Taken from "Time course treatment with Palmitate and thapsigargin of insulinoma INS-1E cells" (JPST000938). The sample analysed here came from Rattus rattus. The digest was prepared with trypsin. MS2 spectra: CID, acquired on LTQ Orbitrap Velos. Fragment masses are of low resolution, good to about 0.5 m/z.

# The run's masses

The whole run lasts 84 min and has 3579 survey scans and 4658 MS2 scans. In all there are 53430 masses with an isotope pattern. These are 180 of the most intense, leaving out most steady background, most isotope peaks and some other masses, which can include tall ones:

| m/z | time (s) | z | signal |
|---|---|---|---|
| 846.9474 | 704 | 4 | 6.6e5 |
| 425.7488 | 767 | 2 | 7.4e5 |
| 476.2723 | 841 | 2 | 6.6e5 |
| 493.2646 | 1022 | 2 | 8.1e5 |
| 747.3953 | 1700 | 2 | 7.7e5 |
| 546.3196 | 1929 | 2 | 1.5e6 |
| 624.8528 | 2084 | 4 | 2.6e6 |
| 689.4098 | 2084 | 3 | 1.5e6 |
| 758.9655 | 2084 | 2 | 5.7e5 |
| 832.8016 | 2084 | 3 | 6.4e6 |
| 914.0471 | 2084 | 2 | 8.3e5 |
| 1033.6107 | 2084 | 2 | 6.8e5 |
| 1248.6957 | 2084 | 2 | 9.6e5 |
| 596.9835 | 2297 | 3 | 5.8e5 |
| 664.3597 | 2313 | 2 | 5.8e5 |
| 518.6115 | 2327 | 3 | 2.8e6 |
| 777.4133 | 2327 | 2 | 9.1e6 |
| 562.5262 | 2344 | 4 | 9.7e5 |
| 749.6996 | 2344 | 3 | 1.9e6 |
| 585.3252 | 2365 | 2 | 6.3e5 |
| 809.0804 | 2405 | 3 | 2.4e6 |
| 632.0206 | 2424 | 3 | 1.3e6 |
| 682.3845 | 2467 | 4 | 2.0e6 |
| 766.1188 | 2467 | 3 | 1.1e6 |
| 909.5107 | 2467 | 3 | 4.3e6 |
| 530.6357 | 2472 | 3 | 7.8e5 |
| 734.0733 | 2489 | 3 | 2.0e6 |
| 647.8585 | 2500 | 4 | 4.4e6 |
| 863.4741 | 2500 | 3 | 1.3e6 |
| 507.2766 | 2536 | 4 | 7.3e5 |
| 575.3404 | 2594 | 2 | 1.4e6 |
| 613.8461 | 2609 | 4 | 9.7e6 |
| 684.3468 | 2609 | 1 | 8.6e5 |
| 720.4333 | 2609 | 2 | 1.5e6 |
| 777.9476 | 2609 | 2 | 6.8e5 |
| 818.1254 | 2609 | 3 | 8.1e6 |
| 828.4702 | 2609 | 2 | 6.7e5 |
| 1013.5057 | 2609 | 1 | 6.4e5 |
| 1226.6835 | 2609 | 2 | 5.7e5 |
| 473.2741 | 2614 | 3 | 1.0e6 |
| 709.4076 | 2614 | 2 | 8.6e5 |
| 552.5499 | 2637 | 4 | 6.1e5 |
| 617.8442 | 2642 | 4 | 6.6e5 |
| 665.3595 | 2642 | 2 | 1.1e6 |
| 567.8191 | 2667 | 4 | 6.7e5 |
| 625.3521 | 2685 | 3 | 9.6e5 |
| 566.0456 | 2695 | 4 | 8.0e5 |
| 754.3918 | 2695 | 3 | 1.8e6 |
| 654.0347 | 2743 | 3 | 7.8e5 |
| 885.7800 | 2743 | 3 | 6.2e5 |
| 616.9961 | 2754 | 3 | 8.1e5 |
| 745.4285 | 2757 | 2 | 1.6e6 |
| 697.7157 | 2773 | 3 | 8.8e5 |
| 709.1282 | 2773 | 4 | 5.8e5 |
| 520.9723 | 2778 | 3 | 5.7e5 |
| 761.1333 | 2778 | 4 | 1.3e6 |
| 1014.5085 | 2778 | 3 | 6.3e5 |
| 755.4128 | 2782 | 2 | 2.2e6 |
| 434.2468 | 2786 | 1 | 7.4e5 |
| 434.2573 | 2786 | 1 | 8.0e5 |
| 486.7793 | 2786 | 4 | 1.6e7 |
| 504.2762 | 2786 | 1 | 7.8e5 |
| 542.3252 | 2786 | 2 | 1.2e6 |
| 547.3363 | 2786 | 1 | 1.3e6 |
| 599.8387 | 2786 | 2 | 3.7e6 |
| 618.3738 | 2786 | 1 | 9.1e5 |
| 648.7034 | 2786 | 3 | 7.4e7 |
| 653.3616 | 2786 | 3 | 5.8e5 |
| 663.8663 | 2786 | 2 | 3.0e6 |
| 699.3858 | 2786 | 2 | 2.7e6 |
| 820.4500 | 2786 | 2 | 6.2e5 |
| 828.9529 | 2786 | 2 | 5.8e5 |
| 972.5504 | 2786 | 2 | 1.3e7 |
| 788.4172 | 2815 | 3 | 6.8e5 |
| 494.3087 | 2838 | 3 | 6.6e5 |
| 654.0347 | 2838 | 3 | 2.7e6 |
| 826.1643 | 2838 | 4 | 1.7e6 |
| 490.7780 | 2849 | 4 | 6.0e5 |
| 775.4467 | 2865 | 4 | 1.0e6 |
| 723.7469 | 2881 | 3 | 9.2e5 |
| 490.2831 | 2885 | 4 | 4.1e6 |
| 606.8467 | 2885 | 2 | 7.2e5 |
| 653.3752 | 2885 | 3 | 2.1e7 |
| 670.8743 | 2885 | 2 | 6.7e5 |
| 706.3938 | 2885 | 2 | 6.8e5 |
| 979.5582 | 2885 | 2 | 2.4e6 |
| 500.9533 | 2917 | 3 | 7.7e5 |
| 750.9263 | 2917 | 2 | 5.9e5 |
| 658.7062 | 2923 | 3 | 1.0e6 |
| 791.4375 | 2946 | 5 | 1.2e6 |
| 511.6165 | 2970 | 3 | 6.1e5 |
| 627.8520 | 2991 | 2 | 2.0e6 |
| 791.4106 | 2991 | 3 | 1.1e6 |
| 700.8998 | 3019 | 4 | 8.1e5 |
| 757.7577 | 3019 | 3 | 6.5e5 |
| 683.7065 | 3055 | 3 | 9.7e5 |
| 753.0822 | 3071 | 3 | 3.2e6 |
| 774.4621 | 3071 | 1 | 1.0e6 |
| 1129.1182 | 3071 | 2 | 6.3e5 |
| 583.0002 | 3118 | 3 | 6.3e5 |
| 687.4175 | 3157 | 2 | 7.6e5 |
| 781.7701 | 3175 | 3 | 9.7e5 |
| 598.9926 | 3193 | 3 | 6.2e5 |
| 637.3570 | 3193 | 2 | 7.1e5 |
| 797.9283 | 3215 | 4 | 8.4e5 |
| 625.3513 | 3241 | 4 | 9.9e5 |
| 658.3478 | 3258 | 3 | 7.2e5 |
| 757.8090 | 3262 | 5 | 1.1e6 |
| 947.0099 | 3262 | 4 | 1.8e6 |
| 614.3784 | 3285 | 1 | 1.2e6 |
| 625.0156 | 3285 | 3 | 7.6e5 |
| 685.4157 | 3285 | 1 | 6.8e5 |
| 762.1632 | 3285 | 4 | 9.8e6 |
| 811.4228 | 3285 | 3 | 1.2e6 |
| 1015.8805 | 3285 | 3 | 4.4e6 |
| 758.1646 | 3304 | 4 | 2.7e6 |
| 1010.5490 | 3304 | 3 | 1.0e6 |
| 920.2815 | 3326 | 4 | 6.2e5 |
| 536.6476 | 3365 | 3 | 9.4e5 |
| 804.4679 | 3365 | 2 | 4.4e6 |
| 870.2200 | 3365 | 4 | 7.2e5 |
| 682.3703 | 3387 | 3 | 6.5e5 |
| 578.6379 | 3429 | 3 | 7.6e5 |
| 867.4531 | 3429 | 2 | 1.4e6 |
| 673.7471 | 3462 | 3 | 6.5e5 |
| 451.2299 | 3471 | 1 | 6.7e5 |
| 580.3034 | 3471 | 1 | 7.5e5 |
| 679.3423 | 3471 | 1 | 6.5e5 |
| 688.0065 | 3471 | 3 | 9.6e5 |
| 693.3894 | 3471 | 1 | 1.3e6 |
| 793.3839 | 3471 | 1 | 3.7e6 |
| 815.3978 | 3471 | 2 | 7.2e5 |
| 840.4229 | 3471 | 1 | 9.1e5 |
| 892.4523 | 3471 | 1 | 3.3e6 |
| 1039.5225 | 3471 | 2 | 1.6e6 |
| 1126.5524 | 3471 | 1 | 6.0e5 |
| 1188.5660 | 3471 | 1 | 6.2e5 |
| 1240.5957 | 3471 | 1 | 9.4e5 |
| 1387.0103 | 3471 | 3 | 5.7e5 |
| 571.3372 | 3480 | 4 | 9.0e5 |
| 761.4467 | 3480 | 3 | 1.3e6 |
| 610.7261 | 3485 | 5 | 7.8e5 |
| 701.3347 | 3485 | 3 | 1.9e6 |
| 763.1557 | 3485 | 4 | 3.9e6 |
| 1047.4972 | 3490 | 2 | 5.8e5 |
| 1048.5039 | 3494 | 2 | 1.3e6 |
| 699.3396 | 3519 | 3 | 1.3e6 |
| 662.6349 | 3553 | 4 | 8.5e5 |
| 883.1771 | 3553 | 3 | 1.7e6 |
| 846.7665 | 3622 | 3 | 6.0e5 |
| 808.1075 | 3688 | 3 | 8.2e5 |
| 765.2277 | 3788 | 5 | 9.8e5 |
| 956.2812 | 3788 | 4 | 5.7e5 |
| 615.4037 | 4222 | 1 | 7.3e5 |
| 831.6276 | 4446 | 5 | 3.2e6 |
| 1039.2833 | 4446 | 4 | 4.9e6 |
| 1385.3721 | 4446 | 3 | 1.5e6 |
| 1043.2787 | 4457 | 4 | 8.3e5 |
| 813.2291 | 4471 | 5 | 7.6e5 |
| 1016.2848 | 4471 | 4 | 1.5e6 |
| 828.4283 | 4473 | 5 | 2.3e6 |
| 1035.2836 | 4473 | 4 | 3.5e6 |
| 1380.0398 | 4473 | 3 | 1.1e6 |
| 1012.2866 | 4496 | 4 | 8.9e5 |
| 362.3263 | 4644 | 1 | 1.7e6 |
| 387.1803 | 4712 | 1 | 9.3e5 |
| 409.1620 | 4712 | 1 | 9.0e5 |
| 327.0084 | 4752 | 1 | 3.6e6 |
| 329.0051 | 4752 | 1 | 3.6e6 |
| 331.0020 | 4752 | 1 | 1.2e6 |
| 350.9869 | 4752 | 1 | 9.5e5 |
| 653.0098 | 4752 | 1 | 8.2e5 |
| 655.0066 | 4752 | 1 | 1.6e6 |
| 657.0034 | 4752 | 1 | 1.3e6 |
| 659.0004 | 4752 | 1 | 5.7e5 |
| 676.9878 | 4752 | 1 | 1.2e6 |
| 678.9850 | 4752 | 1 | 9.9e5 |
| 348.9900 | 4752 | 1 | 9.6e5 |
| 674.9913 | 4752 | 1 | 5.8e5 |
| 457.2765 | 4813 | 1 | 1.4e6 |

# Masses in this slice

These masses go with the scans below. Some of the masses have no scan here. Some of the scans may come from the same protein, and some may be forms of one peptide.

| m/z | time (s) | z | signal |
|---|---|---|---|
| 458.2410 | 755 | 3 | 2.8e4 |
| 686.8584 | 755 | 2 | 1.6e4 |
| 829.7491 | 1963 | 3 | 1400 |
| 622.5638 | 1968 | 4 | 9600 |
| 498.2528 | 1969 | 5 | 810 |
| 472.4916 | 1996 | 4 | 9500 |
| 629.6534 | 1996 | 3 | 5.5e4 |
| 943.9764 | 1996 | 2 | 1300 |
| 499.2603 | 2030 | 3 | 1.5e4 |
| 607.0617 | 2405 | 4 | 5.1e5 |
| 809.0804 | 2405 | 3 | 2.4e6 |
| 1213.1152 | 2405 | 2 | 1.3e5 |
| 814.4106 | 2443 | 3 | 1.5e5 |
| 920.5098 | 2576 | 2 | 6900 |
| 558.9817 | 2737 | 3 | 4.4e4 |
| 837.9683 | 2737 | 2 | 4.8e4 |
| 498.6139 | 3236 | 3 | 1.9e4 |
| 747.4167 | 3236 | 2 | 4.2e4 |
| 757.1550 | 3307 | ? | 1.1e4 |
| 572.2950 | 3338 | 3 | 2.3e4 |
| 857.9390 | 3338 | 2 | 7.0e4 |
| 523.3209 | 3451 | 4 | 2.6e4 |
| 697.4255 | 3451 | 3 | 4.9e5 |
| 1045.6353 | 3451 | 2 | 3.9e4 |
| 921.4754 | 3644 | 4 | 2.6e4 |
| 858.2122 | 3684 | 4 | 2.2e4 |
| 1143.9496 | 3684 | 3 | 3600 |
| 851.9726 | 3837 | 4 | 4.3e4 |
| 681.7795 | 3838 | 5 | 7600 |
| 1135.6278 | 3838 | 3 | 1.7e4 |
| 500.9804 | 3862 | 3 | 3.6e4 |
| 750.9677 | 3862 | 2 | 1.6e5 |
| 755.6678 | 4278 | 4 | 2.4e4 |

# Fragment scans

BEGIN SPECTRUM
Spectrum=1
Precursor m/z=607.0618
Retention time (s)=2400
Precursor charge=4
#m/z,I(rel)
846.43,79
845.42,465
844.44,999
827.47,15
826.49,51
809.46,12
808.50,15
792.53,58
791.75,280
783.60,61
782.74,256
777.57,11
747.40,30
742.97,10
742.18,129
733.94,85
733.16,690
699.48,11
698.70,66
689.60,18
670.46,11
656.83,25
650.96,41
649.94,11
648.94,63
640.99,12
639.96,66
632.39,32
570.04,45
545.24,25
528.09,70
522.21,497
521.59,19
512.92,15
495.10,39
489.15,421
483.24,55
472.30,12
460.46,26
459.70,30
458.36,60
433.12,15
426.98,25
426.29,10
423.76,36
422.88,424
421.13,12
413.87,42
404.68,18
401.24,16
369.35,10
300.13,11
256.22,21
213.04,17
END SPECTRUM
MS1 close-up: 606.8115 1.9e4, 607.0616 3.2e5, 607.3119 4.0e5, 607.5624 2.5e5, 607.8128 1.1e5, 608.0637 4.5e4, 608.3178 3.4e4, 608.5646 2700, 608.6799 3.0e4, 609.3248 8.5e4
Leading candidate: (itraq8)-ALRTDYNASVSVPDSSGPER (high, 99%)
Assigned peaks:
y4: 458.36
y5: 545.24
y6: 632.39
y7: 747.40
y8: 844.44
y8^2: 422.88
b2: 489.15
b7^2: 570.04
b9^2: 648.94
b10^2: 698.70
b11^2: 742.18
b12^2: 791.75
y8-H2O: 826.49
b11-H2O^2: 733.16
b12-H2O^2 or y15^2: 782.74
y8-H2O+i: 827.47
y8+i: 845.42

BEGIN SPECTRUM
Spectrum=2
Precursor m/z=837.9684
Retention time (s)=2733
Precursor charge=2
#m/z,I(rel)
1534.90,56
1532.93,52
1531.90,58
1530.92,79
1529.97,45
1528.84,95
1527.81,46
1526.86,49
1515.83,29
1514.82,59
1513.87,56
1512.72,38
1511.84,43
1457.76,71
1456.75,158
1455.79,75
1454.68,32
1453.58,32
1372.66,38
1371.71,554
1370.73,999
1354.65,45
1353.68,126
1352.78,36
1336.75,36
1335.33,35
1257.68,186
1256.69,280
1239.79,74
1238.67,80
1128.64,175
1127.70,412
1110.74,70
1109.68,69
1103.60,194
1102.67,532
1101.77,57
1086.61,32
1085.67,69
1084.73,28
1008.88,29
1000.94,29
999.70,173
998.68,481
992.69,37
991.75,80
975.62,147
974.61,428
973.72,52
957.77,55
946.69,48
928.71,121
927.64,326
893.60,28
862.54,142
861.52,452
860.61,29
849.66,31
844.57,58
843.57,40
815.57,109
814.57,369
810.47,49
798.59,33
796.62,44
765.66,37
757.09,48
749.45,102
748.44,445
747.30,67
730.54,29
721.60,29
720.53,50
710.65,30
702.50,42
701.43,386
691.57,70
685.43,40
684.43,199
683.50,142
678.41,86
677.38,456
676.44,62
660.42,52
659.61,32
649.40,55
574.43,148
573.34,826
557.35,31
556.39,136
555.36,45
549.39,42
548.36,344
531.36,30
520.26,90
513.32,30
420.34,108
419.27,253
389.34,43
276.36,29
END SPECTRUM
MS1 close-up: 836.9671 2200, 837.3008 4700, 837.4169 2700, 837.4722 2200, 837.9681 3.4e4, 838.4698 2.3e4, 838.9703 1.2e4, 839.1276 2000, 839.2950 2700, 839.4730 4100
Leading candidate: (itraq8)-NEEALLQPSLTR (high, 99%)
Assigned peaks:
y2: 276.36
y3: 389.34
y5: 573.34
y6: 701.43
y7: 814.57
y8: 927.64
y9: 998.68
y10: 1127.70
y11: 1256.69
b1: 419.27
b2: 548.36
b3: 677.38
b4: 748.44
b5: 861.52
b6: 974.61
b7: 1102.67
y5-NH3: 556.39
y6-H2O: 683.50
y6-NH3: 684.43
y7-H2O: 796.62
y10-H2O: 1109.68
y10-NH3: 1110.74
y11-H2O: 1238.67
b2-NH3: 531.36
b3-NH3: 660.42
b4-H2O: 730.54
b5-H2O: 843.57
b5-NH3: 844.57
b7-H2O: 1084.73
b7-NH3: 1085.67
a2: 520.26
a3: 649.40
a4: 720.53
b2+i: 549.39
y5-NH3+i: 557.35
y5+i: 574.43
b3+i: 678.41
y6-NH3+i: 685.43
y6+i: 702.50
b4+i: 749.45
y7+i: 815.57
b5+i: 862.54
y8+i: 928.71
b6+i: 975.62
y9+i: 999.70
b7-NH3+i: 1086.61
b7+i: 1103.60
y10+i: 1128.64
y11+i: 1257.68

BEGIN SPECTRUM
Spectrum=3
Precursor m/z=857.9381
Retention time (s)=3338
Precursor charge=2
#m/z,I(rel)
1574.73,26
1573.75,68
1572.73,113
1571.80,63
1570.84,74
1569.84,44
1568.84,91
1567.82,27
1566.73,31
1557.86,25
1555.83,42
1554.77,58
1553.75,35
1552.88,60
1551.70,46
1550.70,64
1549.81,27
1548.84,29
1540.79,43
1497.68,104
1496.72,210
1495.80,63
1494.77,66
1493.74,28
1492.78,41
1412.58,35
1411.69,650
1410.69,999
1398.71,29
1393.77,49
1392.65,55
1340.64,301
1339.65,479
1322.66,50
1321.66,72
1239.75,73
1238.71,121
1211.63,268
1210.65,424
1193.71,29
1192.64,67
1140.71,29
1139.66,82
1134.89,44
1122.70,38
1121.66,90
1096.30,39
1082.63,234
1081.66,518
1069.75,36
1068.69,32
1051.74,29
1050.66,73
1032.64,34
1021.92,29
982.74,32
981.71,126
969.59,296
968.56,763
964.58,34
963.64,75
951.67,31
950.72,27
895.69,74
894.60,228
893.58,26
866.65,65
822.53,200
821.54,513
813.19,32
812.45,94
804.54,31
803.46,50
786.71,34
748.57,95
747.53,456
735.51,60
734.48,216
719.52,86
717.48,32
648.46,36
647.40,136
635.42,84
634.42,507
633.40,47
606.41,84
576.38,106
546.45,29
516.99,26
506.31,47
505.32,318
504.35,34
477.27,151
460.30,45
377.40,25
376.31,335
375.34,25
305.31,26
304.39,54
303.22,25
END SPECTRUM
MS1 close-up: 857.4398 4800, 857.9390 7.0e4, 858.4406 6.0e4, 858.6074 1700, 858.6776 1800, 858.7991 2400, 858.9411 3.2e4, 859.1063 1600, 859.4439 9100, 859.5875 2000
Leading candidate: (itraq8)-AEELFSSAVC(cam)AAR (high, 99%)
Assigned peaks:
y4: 477.27
y5: 576.38
y6: 647.40
y7: 734.48
y8: 821.54
y9: 968.56
y10: 1081.66
y11: 1210.65
y12: 1339.65
b1: 376.31
b2: 505.32
b3: 634.42
b4: 747.53
b5: 894.60
b6: 981.71
b7: 1068.69
b8: 1139.66
b9: 1238.71
b10: 1398.71
b12: 1540.79
y4-NH3: 460.30
y7-NH3: 717.48
y8-H2O: 803.46
y11-H2O: 1192.64
y12-H2O: 1321.66
b6-H2O: 963.64
b7-H2O: 1050.66
b8-H2O: 1121.66
a3: 606.41
a4: 719.52
a5: 866.65
b1+i: 377.40
b2+i: 506.31
b3+i: 635.42
y6+i: 648.46
y7+i: 735.51
b4+i: 748.57
y8+i: 822.53
b5+i: 895.69
b6-H2O+i: 964.58
y9+i: 969.59
b6+i: 982.74
b7-H2O+i: 1051.74
y10+i: 1082.63
b8-H2O+i: 1122.70
b8+i: 1140.71
y11+i: 1211.63
b9+i: 1239.75
y12+i: 1340.64

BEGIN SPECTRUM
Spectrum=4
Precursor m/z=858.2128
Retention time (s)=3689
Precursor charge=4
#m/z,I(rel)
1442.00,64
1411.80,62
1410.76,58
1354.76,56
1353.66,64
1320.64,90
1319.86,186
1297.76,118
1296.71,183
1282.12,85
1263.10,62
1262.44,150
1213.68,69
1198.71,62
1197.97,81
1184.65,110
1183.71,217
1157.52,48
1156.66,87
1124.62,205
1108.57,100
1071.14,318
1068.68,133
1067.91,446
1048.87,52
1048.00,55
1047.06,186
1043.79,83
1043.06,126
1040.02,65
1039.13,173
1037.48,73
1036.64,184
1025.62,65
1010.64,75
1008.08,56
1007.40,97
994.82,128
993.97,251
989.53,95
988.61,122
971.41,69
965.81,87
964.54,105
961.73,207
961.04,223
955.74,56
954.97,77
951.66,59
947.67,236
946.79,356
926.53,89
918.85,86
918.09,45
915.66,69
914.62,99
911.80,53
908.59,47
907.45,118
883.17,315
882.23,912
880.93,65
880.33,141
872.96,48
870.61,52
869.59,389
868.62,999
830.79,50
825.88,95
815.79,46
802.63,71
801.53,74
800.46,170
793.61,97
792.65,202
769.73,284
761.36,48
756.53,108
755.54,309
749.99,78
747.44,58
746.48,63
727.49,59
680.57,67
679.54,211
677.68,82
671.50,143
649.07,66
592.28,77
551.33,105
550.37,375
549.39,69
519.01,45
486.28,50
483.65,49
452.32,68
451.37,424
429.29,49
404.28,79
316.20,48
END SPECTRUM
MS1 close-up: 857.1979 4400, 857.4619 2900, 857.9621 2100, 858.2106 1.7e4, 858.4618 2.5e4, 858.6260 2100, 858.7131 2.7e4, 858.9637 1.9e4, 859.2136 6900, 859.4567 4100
Leading candidate: (itraq8)-VFGFLPAM(ox)IGGQEGPAPTRFEDLEVK(itraq8) (high, 99%)
Assigned peaks:
y1: 451.37
y2: 550.37
y3: 679.54
y4: 792.65
y5: 907.45
y10^2: 769.73
y13^2: 882.23
y14^2: 946.79
y15^2: 1010.64
y16^2: 1039.13
y17^2: 1067.91
y21^2: 1282.12
y23^2: 1411.80
b1: 404.28
b4: 755.54
b5: 868.62
b9: 1296.71
b10: 1353.66
b11: 1410.76
b21^2: 1262.44
b22^2: 1319.86
a4: 727.49
y6 or b7: 1036.64
y7 or b8: 1183.71
b20^2 or y19^2: 1197.97
y1+i: 452.32
y3+i: 680.57
b4+i: 756.53
y4+i: 793.61
b5+i: 869.59
y5+i: 908.59
b9+i: 1297.76
b10+i: 1354.76

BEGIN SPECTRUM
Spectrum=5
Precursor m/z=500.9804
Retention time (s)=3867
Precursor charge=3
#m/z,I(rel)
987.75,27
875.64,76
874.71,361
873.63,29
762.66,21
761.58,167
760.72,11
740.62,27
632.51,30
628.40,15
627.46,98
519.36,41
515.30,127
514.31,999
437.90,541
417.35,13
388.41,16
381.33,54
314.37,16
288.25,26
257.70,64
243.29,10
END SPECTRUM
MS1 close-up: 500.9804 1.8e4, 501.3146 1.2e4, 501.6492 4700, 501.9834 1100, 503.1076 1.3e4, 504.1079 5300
Leading candidate: (itraq8)-TLLELIPELR (high, 99%)
Assigned peaks:
y2: 288.25
y3: 417.35
y4: 514.31
y4^2: 257.70
y5: 627.46
y6: 740.62
b2: 519.36
b3: 632.51
b4: 761.58
b4^2: 381.33
b5: 874.71
b5^2: 437.90
b6: 987.75
y4+i: 515.30
y5+i: 628.40
b4+i: 762.66
b5+i: 875.64

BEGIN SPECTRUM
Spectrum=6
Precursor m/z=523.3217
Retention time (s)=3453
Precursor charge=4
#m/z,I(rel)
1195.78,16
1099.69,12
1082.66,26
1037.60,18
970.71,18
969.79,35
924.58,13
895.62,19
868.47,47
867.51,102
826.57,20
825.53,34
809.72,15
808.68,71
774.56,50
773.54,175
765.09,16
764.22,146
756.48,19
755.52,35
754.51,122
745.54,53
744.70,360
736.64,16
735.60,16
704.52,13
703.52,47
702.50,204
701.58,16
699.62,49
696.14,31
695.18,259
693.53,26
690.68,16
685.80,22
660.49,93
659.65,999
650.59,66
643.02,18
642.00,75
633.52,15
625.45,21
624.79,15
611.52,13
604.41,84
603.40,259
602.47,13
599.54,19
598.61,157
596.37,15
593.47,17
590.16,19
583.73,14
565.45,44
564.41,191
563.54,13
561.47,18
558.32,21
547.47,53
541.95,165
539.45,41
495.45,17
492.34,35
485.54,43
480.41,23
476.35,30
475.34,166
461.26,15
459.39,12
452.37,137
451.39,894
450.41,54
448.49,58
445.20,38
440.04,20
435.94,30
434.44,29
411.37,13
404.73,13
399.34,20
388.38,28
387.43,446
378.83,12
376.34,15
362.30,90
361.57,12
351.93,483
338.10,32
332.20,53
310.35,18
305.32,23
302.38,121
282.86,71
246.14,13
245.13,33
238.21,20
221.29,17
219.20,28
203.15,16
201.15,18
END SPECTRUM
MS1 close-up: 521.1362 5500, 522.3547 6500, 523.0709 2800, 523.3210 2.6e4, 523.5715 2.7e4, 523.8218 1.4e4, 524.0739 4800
Leading candidate: (itraq8)-GLQVAPVLLSDELK(itraq8) (high, 99%)
Assigned peaks:
y1: 451.39
y2: 564.41
y2^2: 282.86
y3: 693.53
y5^2: 448.49
y9^2: 659.65
y10^2: 695.18
y11^2: 744.70
b1: 362.30
b2: 475.34
b3: 603.40
b3^2: 302.38
b4: 702.50
b4^2: 351.93
b5: 773.54
b5^2: 387.43
b7: 969.79
b7^2: 485.54
b8: 1082.66
b8^2: 541.95
b9^2: 598.61
b10^2: 642.00
b11^2: 699.62
b12^2: 764.22
y1-NH3: 434.44
y2-NH3: 547.47
y1+i: 452.37
y2+i: 565.45
b3+i: 604.41
b4+i: 703.52
b5+i: 774.56
b7+i: 970.71

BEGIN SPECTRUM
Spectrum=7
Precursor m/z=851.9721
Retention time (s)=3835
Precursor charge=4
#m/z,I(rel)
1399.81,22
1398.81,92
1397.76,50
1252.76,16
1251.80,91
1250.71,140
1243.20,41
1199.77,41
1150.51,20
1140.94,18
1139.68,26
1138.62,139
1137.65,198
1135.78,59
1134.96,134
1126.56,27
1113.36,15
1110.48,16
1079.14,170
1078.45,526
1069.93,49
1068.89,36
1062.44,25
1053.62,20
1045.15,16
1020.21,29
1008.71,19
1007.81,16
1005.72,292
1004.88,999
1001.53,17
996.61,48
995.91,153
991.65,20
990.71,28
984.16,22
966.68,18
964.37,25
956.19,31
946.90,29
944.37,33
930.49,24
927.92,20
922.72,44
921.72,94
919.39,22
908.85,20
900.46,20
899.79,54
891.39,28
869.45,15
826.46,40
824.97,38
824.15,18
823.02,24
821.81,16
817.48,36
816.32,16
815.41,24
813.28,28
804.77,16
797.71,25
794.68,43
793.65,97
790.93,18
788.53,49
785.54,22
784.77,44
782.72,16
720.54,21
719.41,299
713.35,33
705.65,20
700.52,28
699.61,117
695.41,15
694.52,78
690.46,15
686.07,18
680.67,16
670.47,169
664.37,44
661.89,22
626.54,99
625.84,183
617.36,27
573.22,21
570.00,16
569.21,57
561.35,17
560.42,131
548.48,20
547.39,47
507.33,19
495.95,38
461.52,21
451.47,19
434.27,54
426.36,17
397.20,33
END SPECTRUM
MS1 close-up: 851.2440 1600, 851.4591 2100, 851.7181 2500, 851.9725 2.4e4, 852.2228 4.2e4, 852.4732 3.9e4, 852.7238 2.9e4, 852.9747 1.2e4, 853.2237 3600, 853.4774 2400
Leading candidate: (itraq8)-ELFVQSEIFPLETPAFAIK(itraq8)EQGFR (high, 99%)
Assigned peaks:
y14^2: 956.19
y15^2: 1004.88
y15^3: 670.47
y16^2: 1078.45
y16^3: 719.41
y17^2: 1134.96
b1: 434.27
b2: 547.39
b3: 694.52
b4: 793.65
b5: 921.72
b7: 1137.65
b8: 1250.71
b8^2: 625.84
b9: 1397.76
b9^2: 699.61
b2+i: 548.48
b3+i: 695.41
b4+i: 794.68
b5+i: 922.72
b7+i: 1138.62
b8+i: 1251.80

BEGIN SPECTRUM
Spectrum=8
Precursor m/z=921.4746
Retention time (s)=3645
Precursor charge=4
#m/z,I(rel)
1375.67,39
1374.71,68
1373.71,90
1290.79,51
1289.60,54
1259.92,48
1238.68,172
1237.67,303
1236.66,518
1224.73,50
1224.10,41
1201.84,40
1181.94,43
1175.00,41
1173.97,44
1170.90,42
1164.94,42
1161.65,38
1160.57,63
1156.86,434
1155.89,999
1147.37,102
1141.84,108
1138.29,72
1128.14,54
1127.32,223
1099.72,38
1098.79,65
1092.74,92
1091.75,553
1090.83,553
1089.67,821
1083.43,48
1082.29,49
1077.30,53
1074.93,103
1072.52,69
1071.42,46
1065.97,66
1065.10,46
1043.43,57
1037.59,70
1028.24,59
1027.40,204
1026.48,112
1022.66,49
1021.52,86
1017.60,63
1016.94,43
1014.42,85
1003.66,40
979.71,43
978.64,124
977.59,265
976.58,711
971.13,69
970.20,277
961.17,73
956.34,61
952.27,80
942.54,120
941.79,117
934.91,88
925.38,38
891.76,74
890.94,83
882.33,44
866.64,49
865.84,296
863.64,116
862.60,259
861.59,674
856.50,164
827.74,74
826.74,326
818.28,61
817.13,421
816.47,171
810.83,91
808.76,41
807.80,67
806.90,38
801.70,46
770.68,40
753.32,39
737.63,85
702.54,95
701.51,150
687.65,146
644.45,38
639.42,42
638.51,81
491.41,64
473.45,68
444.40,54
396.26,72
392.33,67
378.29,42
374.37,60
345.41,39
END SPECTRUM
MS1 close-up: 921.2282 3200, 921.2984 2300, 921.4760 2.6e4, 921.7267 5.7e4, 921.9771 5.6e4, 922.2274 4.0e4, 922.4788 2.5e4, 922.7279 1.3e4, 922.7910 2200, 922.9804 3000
Leading candidate: (itraq8)-SVFVGNLPYRVDESALEEHFLDC(cam)GSIVAVR (high, 99%)
Assigned peaks:
y3: 345.41
y4: 444.40
y6: 644.45
y7: 701.51
y8: 861.59
y9: 976.58
y10: 1089.67
y11: 1236.66
y12: 1373.71
y12^2: 687.65
y21^2: 1201.84
b1: 392.33
b2: 491.41
b3: 638.51
b4: 737.63
b7: 1021.52
b12^2: 826.74
b13^2: 890.94
b14^2: 934.91
b15^2: 970.20
b16^2: 1026.48
b18^2: 1155.89
b20^3: 865.84
b22^3: 941.79
b7-H2O: 1003.66
y14^2 or b19^3: 816.47
b3+i: 639.42
y8+i: 862.60
y9+i: 977.59
b7+i: 1022.66
y10+i: 1090.83
y11+i: 1237.67
y12+i: 1374.71

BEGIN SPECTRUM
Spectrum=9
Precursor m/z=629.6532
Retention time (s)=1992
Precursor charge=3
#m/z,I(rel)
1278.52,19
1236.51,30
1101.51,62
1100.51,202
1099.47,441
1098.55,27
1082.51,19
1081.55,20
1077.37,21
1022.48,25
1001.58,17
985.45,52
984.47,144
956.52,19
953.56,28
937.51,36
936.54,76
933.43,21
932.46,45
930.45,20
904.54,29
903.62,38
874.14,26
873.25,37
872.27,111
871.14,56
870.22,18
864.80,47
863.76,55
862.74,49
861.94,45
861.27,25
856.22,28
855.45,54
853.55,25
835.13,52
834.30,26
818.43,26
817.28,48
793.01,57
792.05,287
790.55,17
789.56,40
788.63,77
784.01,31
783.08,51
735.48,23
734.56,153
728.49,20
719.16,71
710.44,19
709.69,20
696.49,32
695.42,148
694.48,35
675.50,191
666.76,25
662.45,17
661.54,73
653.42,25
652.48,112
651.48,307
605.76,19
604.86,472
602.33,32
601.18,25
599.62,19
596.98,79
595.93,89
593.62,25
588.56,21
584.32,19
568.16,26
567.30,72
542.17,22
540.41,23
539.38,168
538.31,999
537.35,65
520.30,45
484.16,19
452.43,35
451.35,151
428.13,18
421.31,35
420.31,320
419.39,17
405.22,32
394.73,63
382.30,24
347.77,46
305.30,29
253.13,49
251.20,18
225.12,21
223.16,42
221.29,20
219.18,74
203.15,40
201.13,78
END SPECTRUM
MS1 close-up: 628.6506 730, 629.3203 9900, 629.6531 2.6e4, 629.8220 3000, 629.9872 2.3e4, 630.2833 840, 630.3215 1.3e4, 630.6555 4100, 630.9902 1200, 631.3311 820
Leading candidate: (itraq8)-DFQC(cam)EDHISK(itraq8) (high, 99%)
Assigned peaks:
y1: 451.35
y2: 538.31
y3: 651.48
y4: 788.63
y5: 903.62
y9^2: 734.56
b1: 420.31
b2: 567.30
b3: 695.42
b4: 855.45
b5: 984.47
b6: 1099.47
b7: 1236.51
b8^2: 675.50
b1+i: 421.31
b2+i: 568.16
y3+i: 652.48
b3+i: 696.49
y4+i: 789.56
b5+i: 985.45
b6+i: 1100.51

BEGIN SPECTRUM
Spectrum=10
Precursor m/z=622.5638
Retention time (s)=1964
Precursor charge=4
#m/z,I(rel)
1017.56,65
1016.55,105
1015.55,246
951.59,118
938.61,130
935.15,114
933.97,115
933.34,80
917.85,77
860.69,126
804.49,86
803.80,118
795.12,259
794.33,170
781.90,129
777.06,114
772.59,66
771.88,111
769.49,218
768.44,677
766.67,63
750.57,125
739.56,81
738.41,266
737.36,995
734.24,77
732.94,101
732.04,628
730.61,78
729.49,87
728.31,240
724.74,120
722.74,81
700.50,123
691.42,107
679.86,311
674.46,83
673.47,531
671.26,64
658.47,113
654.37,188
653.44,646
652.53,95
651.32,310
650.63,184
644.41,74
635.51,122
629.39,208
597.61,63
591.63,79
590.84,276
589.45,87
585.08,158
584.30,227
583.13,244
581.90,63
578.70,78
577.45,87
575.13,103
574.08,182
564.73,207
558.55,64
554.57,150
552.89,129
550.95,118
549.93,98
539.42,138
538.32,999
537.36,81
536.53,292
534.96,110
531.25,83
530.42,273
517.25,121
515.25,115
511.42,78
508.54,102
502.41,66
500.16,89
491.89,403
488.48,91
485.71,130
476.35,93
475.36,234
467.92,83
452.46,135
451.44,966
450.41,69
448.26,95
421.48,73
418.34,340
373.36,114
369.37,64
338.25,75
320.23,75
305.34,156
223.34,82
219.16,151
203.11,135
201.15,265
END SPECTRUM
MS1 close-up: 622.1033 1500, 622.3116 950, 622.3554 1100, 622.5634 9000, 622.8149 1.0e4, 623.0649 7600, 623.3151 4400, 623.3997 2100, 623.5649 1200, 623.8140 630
Leading candidate: (itraq8)-LGM(ox)DYDGRPHSGLDDSK(itraq8) (high, 99%)
Assigned peaks:
y1: 451.44
y2: 538.32
y3: 653.44
y4: 768.44
y6: 938.61
y8^2: 581.90
y11^3: 491.89
b1: 418.34
b2: 475.36
b6: 1015.55
b10^2: 732.04
b13^2: 860.69
b14^2: 917.85
b16^3: 679.86
b4 or y11^2: 737.36
y1+i: 452.46
b2+i: 476.35
y2+i: 539.42
y3+i: 654.37
y4+i: 769.49
b6+i: 1016.55

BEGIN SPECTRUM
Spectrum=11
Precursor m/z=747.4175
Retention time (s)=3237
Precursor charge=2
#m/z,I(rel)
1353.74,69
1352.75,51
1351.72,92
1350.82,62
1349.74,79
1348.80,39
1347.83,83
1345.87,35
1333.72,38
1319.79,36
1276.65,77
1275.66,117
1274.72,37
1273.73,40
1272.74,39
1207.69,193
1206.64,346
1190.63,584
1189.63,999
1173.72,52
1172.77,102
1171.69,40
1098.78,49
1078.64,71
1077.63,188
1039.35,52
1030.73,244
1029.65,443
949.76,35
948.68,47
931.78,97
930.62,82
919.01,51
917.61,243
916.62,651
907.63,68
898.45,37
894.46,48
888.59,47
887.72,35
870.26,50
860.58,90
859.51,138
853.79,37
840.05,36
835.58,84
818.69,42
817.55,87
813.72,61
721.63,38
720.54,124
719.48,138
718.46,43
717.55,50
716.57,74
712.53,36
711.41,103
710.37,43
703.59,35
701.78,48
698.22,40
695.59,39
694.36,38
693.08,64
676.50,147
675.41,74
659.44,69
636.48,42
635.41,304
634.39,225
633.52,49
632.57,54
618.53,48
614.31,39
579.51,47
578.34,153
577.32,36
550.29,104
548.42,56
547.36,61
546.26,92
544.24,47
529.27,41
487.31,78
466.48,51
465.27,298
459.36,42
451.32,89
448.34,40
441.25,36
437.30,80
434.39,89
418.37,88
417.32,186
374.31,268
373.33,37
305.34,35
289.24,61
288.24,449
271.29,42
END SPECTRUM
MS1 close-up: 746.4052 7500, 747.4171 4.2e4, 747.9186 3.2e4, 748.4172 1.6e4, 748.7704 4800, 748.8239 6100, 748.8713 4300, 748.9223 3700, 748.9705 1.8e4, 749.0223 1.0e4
Leading candidate: (itraq8)-C(cam)LGISLEELR (high, 99%)
Assigned peaks:
y2: 288.24
y3: 417.32
y4: 546.26
y5: 659.44
y7: 859.51
y8: 916.62
y9: 1029.65
b1: 465.27
b2: 578.34
b3: 635.41
b5: 835.58
b6: 948.68
b7: 1077.63
b8: 1206.64
b9: 1319.79
y2-NH3: 271.29
y4-NH3: 529.27
y8-H2O: 898.45
b5-H2O: 817.55
b6-H2O: 930.62
a1: 437.30
a2: 550.29
b2+i: 579.51
b3+i: 636.48
b5-H2O+i: 818.69
y7+i: 860.58
y8+i: 917.61
b6+i: 949.76
y9+i: 1030.73
b7+i: 1078.64
b8+i: 1207.69

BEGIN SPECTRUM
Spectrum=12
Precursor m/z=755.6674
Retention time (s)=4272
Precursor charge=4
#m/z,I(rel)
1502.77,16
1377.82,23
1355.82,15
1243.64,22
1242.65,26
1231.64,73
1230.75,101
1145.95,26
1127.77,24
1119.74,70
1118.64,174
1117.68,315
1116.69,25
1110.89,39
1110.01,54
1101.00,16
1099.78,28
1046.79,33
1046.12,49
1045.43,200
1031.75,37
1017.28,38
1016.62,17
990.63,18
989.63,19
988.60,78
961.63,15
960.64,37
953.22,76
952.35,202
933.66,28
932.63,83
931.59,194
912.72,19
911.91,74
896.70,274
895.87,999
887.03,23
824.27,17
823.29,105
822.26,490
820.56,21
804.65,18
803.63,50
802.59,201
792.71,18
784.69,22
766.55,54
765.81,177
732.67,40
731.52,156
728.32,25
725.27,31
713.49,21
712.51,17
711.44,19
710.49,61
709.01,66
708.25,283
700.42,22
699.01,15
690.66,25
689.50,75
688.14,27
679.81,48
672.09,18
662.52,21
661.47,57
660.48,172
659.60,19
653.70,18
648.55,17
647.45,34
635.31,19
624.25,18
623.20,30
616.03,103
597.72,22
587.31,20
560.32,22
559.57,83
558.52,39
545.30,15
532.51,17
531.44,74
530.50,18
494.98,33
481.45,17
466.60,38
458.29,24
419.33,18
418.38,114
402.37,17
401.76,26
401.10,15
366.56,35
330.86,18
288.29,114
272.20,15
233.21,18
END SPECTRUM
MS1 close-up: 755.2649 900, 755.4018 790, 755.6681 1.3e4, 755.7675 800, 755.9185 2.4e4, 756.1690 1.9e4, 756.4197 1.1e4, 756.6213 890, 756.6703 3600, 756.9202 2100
Leading candidate: (itraq8)-ILEAAEGEIFIDGLNVAHIGLHDLR (high, 99%)
Assigned peaks:
y2: 288.29
y6: 710.49
y8: 960.64
y9: 1031.75
y13^2: 708.25
y14^2: 765.81
y15^2: 822.26
y16^2: 895.87
y17^2: 952.35
y19^2: 1045.43
b1: 418.38
b2: 531.44
b3: 660.48
b4: 731.52
b5: 802.59
b6: 931.59
b7: 988.60
b8: 1117.68
b8^2: 559.57
b9: 1230.75
b9^2: 616.03
b10: 1377.82
b4-H2O: 713.49
b1+i: 419.33
b2+i: 532.51
b3+i: 661.47
y6+i: 711.44
b4+i: 732.67
b6+i: 932.63
y8+i: 961.63
b7+i: 989.63
b8+i: 1118.64
b9+i: 1231.64

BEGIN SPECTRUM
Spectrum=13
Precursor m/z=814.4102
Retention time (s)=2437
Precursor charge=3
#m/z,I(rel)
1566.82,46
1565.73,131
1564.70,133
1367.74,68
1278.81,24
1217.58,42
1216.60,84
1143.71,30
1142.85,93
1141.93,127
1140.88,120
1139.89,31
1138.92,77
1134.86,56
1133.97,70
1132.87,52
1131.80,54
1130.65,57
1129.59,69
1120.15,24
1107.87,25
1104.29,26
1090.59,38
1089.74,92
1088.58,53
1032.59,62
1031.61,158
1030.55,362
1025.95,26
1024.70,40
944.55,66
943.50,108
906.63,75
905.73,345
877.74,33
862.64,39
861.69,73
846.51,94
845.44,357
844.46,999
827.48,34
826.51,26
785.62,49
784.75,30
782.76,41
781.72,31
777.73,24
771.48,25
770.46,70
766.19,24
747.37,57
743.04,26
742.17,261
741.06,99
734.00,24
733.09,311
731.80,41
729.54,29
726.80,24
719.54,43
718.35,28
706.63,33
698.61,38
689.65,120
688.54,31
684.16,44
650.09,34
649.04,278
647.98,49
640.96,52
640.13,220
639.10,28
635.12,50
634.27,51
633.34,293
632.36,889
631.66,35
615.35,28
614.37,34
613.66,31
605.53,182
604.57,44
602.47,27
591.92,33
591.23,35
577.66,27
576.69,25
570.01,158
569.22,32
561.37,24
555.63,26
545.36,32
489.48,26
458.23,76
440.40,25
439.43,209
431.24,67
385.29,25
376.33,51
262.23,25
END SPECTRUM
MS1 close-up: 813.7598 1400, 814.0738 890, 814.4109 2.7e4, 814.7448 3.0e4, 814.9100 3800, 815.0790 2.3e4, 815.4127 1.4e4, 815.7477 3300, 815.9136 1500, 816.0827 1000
Leading candidate: unknown

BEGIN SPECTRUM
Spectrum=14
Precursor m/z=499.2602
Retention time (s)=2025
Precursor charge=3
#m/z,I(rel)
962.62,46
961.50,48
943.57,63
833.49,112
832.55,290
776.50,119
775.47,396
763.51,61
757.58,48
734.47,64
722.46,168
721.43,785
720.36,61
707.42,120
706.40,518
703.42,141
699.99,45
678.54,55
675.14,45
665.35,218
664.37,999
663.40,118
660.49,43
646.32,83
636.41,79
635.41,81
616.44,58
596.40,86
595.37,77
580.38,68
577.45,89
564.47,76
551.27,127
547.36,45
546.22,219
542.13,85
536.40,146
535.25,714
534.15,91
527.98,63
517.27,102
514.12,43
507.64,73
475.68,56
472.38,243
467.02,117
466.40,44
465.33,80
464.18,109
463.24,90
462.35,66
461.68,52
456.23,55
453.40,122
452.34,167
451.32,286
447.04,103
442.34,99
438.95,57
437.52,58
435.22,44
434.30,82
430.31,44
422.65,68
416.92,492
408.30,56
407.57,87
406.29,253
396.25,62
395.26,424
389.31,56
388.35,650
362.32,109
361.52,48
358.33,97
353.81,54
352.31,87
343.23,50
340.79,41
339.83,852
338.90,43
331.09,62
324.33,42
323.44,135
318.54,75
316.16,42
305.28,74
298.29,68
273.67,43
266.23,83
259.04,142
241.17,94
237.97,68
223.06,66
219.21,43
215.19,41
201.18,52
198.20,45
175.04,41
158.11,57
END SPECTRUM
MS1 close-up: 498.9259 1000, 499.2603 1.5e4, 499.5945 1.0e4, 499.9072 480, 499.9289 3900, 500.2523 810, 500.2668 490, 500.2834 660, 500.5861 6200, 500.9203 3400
Leading candidate: (itraq8)-TEEGPT(-h2o)LSYGR (fairly high, 90%)
Assigned peaks:
y3: 395.26
y5: 595.37
y5^2: 298.29
y6: 678.54
y6^2: 339.83
y7: 775.47
y7^2: 388.35
y8: 832.55
y8^2: 416.92
y9: 961.50
b1: 406.29
b2: 535.25
b3: 664.37
b4: 721.43
b6^2: 451.32
b8^2: 551.27
y1-NH3: 158.11
y2-NH3: 215.19
b2-H2O: 517.27
b3-H2O: 646.32
b4-H2O: 703.42
b6-H2O^2: 442.34
y3+i: 396.25
b2+i: 536.40
b3+i: 665.35
b4+i: 722.46
y7+i: 776.50
y8+i: 833.49

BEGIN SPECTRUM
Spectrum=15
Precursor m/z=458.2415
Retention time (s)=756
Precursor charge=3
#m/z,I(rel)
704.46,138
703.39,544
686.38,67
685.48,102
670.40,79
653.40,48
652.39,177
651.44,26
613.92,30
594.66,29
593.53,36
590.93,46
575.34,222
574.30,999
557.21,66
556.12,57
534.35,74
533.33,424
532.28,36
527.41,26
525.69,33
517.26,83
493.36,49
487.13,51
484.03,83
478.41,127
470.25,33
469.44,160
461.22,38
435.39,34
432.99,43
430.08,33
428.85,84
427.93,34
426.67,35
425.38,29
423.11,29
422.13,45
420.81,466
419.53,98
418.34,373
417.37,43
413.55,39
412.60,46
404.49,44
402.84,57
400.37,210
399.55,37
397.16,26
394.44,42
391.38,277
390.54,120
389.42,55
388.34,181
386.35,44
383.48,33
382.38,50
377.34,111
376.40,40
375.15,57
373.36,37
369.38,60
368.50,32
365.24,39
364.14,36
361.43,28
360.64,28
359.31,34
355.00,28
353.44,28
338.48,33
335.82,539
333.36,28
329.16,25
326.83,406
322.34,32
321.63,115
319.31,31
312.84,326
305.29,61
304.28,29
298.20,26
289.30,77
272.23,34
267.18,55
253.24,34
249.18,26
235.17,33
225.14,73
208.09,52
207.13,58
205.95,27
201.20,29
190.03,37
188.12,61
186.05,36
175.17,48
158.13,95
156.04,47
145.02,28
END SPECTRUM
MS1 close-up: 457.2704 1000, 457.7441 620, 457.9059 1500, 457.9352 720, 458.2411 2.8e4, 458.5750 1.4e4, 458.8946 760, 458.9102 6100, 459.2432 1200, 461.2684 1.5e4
Leading candidate: (itraq8)-IN(deam)HEGEVNR (high, 99%)
Assigned peaks:
y1: 175.17
y3: 388.34
y4: 517.26
y5: 574.30
y6: 703.39
y7^2: 420.81
y8^2: 478.41
b1: 418.34
b2: 533.33
b3: 670.40
b3^2: 335.82
b4^2: 400.37
b5^2: 428.85
y1-NH3: 158.13
y8-H2O^2: 469.44
b3-H2O: 652.39
b4-H2O^2: 391.38
y3+i: 389.42
b1+i: 419.53
b2+i: 534.35
y5+i: 575.34
y6+i: 704.46

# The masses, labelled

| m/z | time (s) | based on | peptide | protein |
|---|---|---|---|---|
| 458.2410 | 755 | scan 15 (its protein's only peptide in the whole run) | (itraq8)-IN(deam)HEGEVNR | Rbbp7 (rests on one peptide) |
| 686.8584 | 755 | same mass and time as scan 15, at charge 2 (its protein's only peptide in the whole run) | (itraq8)-IN(deam)HEGEVNR | Rbbp7 (rests on one peptide) |
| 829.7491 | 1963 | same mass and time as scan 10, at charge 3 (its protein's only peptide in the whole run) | (itraq8)-LGM(ox)DYDGRPHSGLDDSK(itraq8) | Eri1 (rests on one peptide) |
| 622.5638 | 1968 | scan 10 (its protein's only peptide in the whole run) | (itraq8)-LGM(ox)DYDGRPHSGLDDSK(itraq8) | Eri1 (rests on one peptide) |
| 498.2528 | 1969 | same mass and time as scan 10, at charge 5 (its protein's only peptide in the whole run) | (itraq8)-LGM(ox)DYDGRPHSGLDDSK(itraq8) | Eri1 (rests on one peptide) |
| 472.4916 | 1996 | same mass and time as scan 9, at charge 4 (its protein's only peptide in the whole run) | (itraq8)-DFQC(cam)EDHISK(itraq8) | Gkap1 (rests on one peptide) |
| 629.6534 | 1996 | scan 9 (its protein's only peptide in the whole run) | (itraq8)-DFQC(cam)EDHISK(itraq8) | Gkap1 (rests on one peptide) |
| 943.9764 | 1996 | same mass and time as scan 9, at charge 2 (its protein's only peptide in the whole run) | (itraq8)-DFQC(cam)EDHISK(itraq8) | Gkap1 (rests on one peptide) |
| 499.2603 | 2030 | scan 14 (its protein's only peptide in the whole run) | (itraq8)-TEEGPT(-h2o)LSYGR | Matr3 (rests on one peptide) |
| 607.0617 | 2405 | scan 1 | (itraq8)-ALRTDYNASVSVPDSSGPER | Hnrnpk |
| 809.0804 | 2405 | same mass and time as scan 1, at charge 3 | (itraq8)-ALRTDYNASVSVPDSSGPER | Hnrnpk |
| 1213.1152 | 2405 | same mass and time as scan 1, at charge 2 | (itraq8)-ALRTDYNASVSVPDSSGPER | Hnrnpk |
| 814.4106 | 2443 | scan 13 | unknown | - |
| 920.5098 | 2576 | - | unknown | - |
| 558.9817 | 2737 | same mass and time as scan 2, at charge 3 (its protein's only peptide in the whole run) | (itraq8)-NEEALLQPSLTR | Stx17 (rests on one peptide) |
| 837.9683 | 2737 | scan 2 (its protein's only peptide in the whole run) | (itraq8)-NEEALLQPSLTR | Stx17 (rests on one peptide) |
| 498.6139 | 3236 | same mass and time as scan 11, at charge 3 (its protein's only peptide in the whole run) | (itraq8)-C(cam)LGISLEELR | Galk2 (rests on one peptide) |
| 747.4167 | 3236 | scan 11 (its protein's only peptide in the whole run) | (itraq8)-C(cam)LGISLEELR | Galk2 (rests on one peptide) |
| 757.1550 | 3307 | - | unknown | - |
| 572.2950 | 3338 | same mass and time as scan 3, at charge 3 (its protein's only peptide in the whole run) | (itraq8)-AEELFSSAVC(cam)AAR | Pdxp (rests on one peptide) |
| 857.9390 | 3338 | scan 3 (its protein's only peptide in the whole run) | (itraq8)-AEELFSSAVC(cam)AAR | Pdxp (rests on one peptide) |
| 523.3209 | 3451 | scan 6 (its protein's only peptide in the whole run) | (itraq8)-GLQVAPVLLSDELK(itraq8) | Mvd (rests on one peptide) |
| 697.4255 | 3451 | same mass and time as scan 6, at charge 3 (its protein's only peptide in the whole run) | (itraq8)-GLQVAPVLLSDELK(itraq8) | Mvd (rests on one peptide) |
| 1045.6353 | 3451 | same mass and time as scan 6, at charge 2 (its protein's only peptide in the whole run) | (itraq8)-GLQVAPVLLSDELK(itraq8) | Mvd (rests on one peptide) |
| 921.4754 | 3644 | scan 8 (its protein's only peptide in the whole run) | (itraq8)-SVFVGNLPYRVDESALEEHFLDC(cam)GSIVAVR | Rbm34 (rests on one peptide) |
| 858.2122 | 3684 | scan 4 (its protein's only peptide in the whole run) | (itraq8)-VFGFLPAM(ox)IGGQEGPAPTRFEDLEVK(itraq8) | Myo7b (rests on one peptide) |
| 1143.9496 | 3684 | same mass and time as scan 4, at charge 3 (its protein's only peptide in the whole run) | (itraq8)-VFGFLPAM(ox)IGGQEGPAPTRFEDLEVK(itraq8) | Myo7b (rests on one peptide) |
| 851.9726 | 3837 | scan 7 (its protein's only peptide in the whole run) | (itraq8)-ELFVQSEIFPLETPAFAIK(itraq8)EQGFR | Gmps (rests on one peptide) |
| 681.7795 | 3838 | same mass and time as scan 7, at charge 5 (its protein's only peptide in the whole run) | (itraq8)-ELFVQSEIFPLETPAFAIK(itraq8)EQGFR | Gmps (rests on one peptide) |
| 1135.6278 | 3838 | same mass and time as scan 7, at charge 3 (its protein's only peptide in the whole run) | (itraq8)-ELFVQSEIFPLETPAFAIK(itraq8)EQGFR | Gmps (rests on one peptide) |
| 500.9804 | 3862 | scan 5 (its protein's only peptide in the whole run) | (itraq8)-TLLELIPELR | Lrpprc (rests on one peptide) |
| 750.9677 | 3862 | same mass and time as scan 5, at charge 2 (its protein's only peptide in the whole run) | (itraq8)-TLLELIPELR | Lrpprc (rests on one peptide) |
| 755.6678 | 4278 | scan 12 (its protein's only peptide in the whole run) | (itraq8)-ILEAAEGEIFIDGLNVAHIGLHDLR | Abcc3 (rests on one peptide) |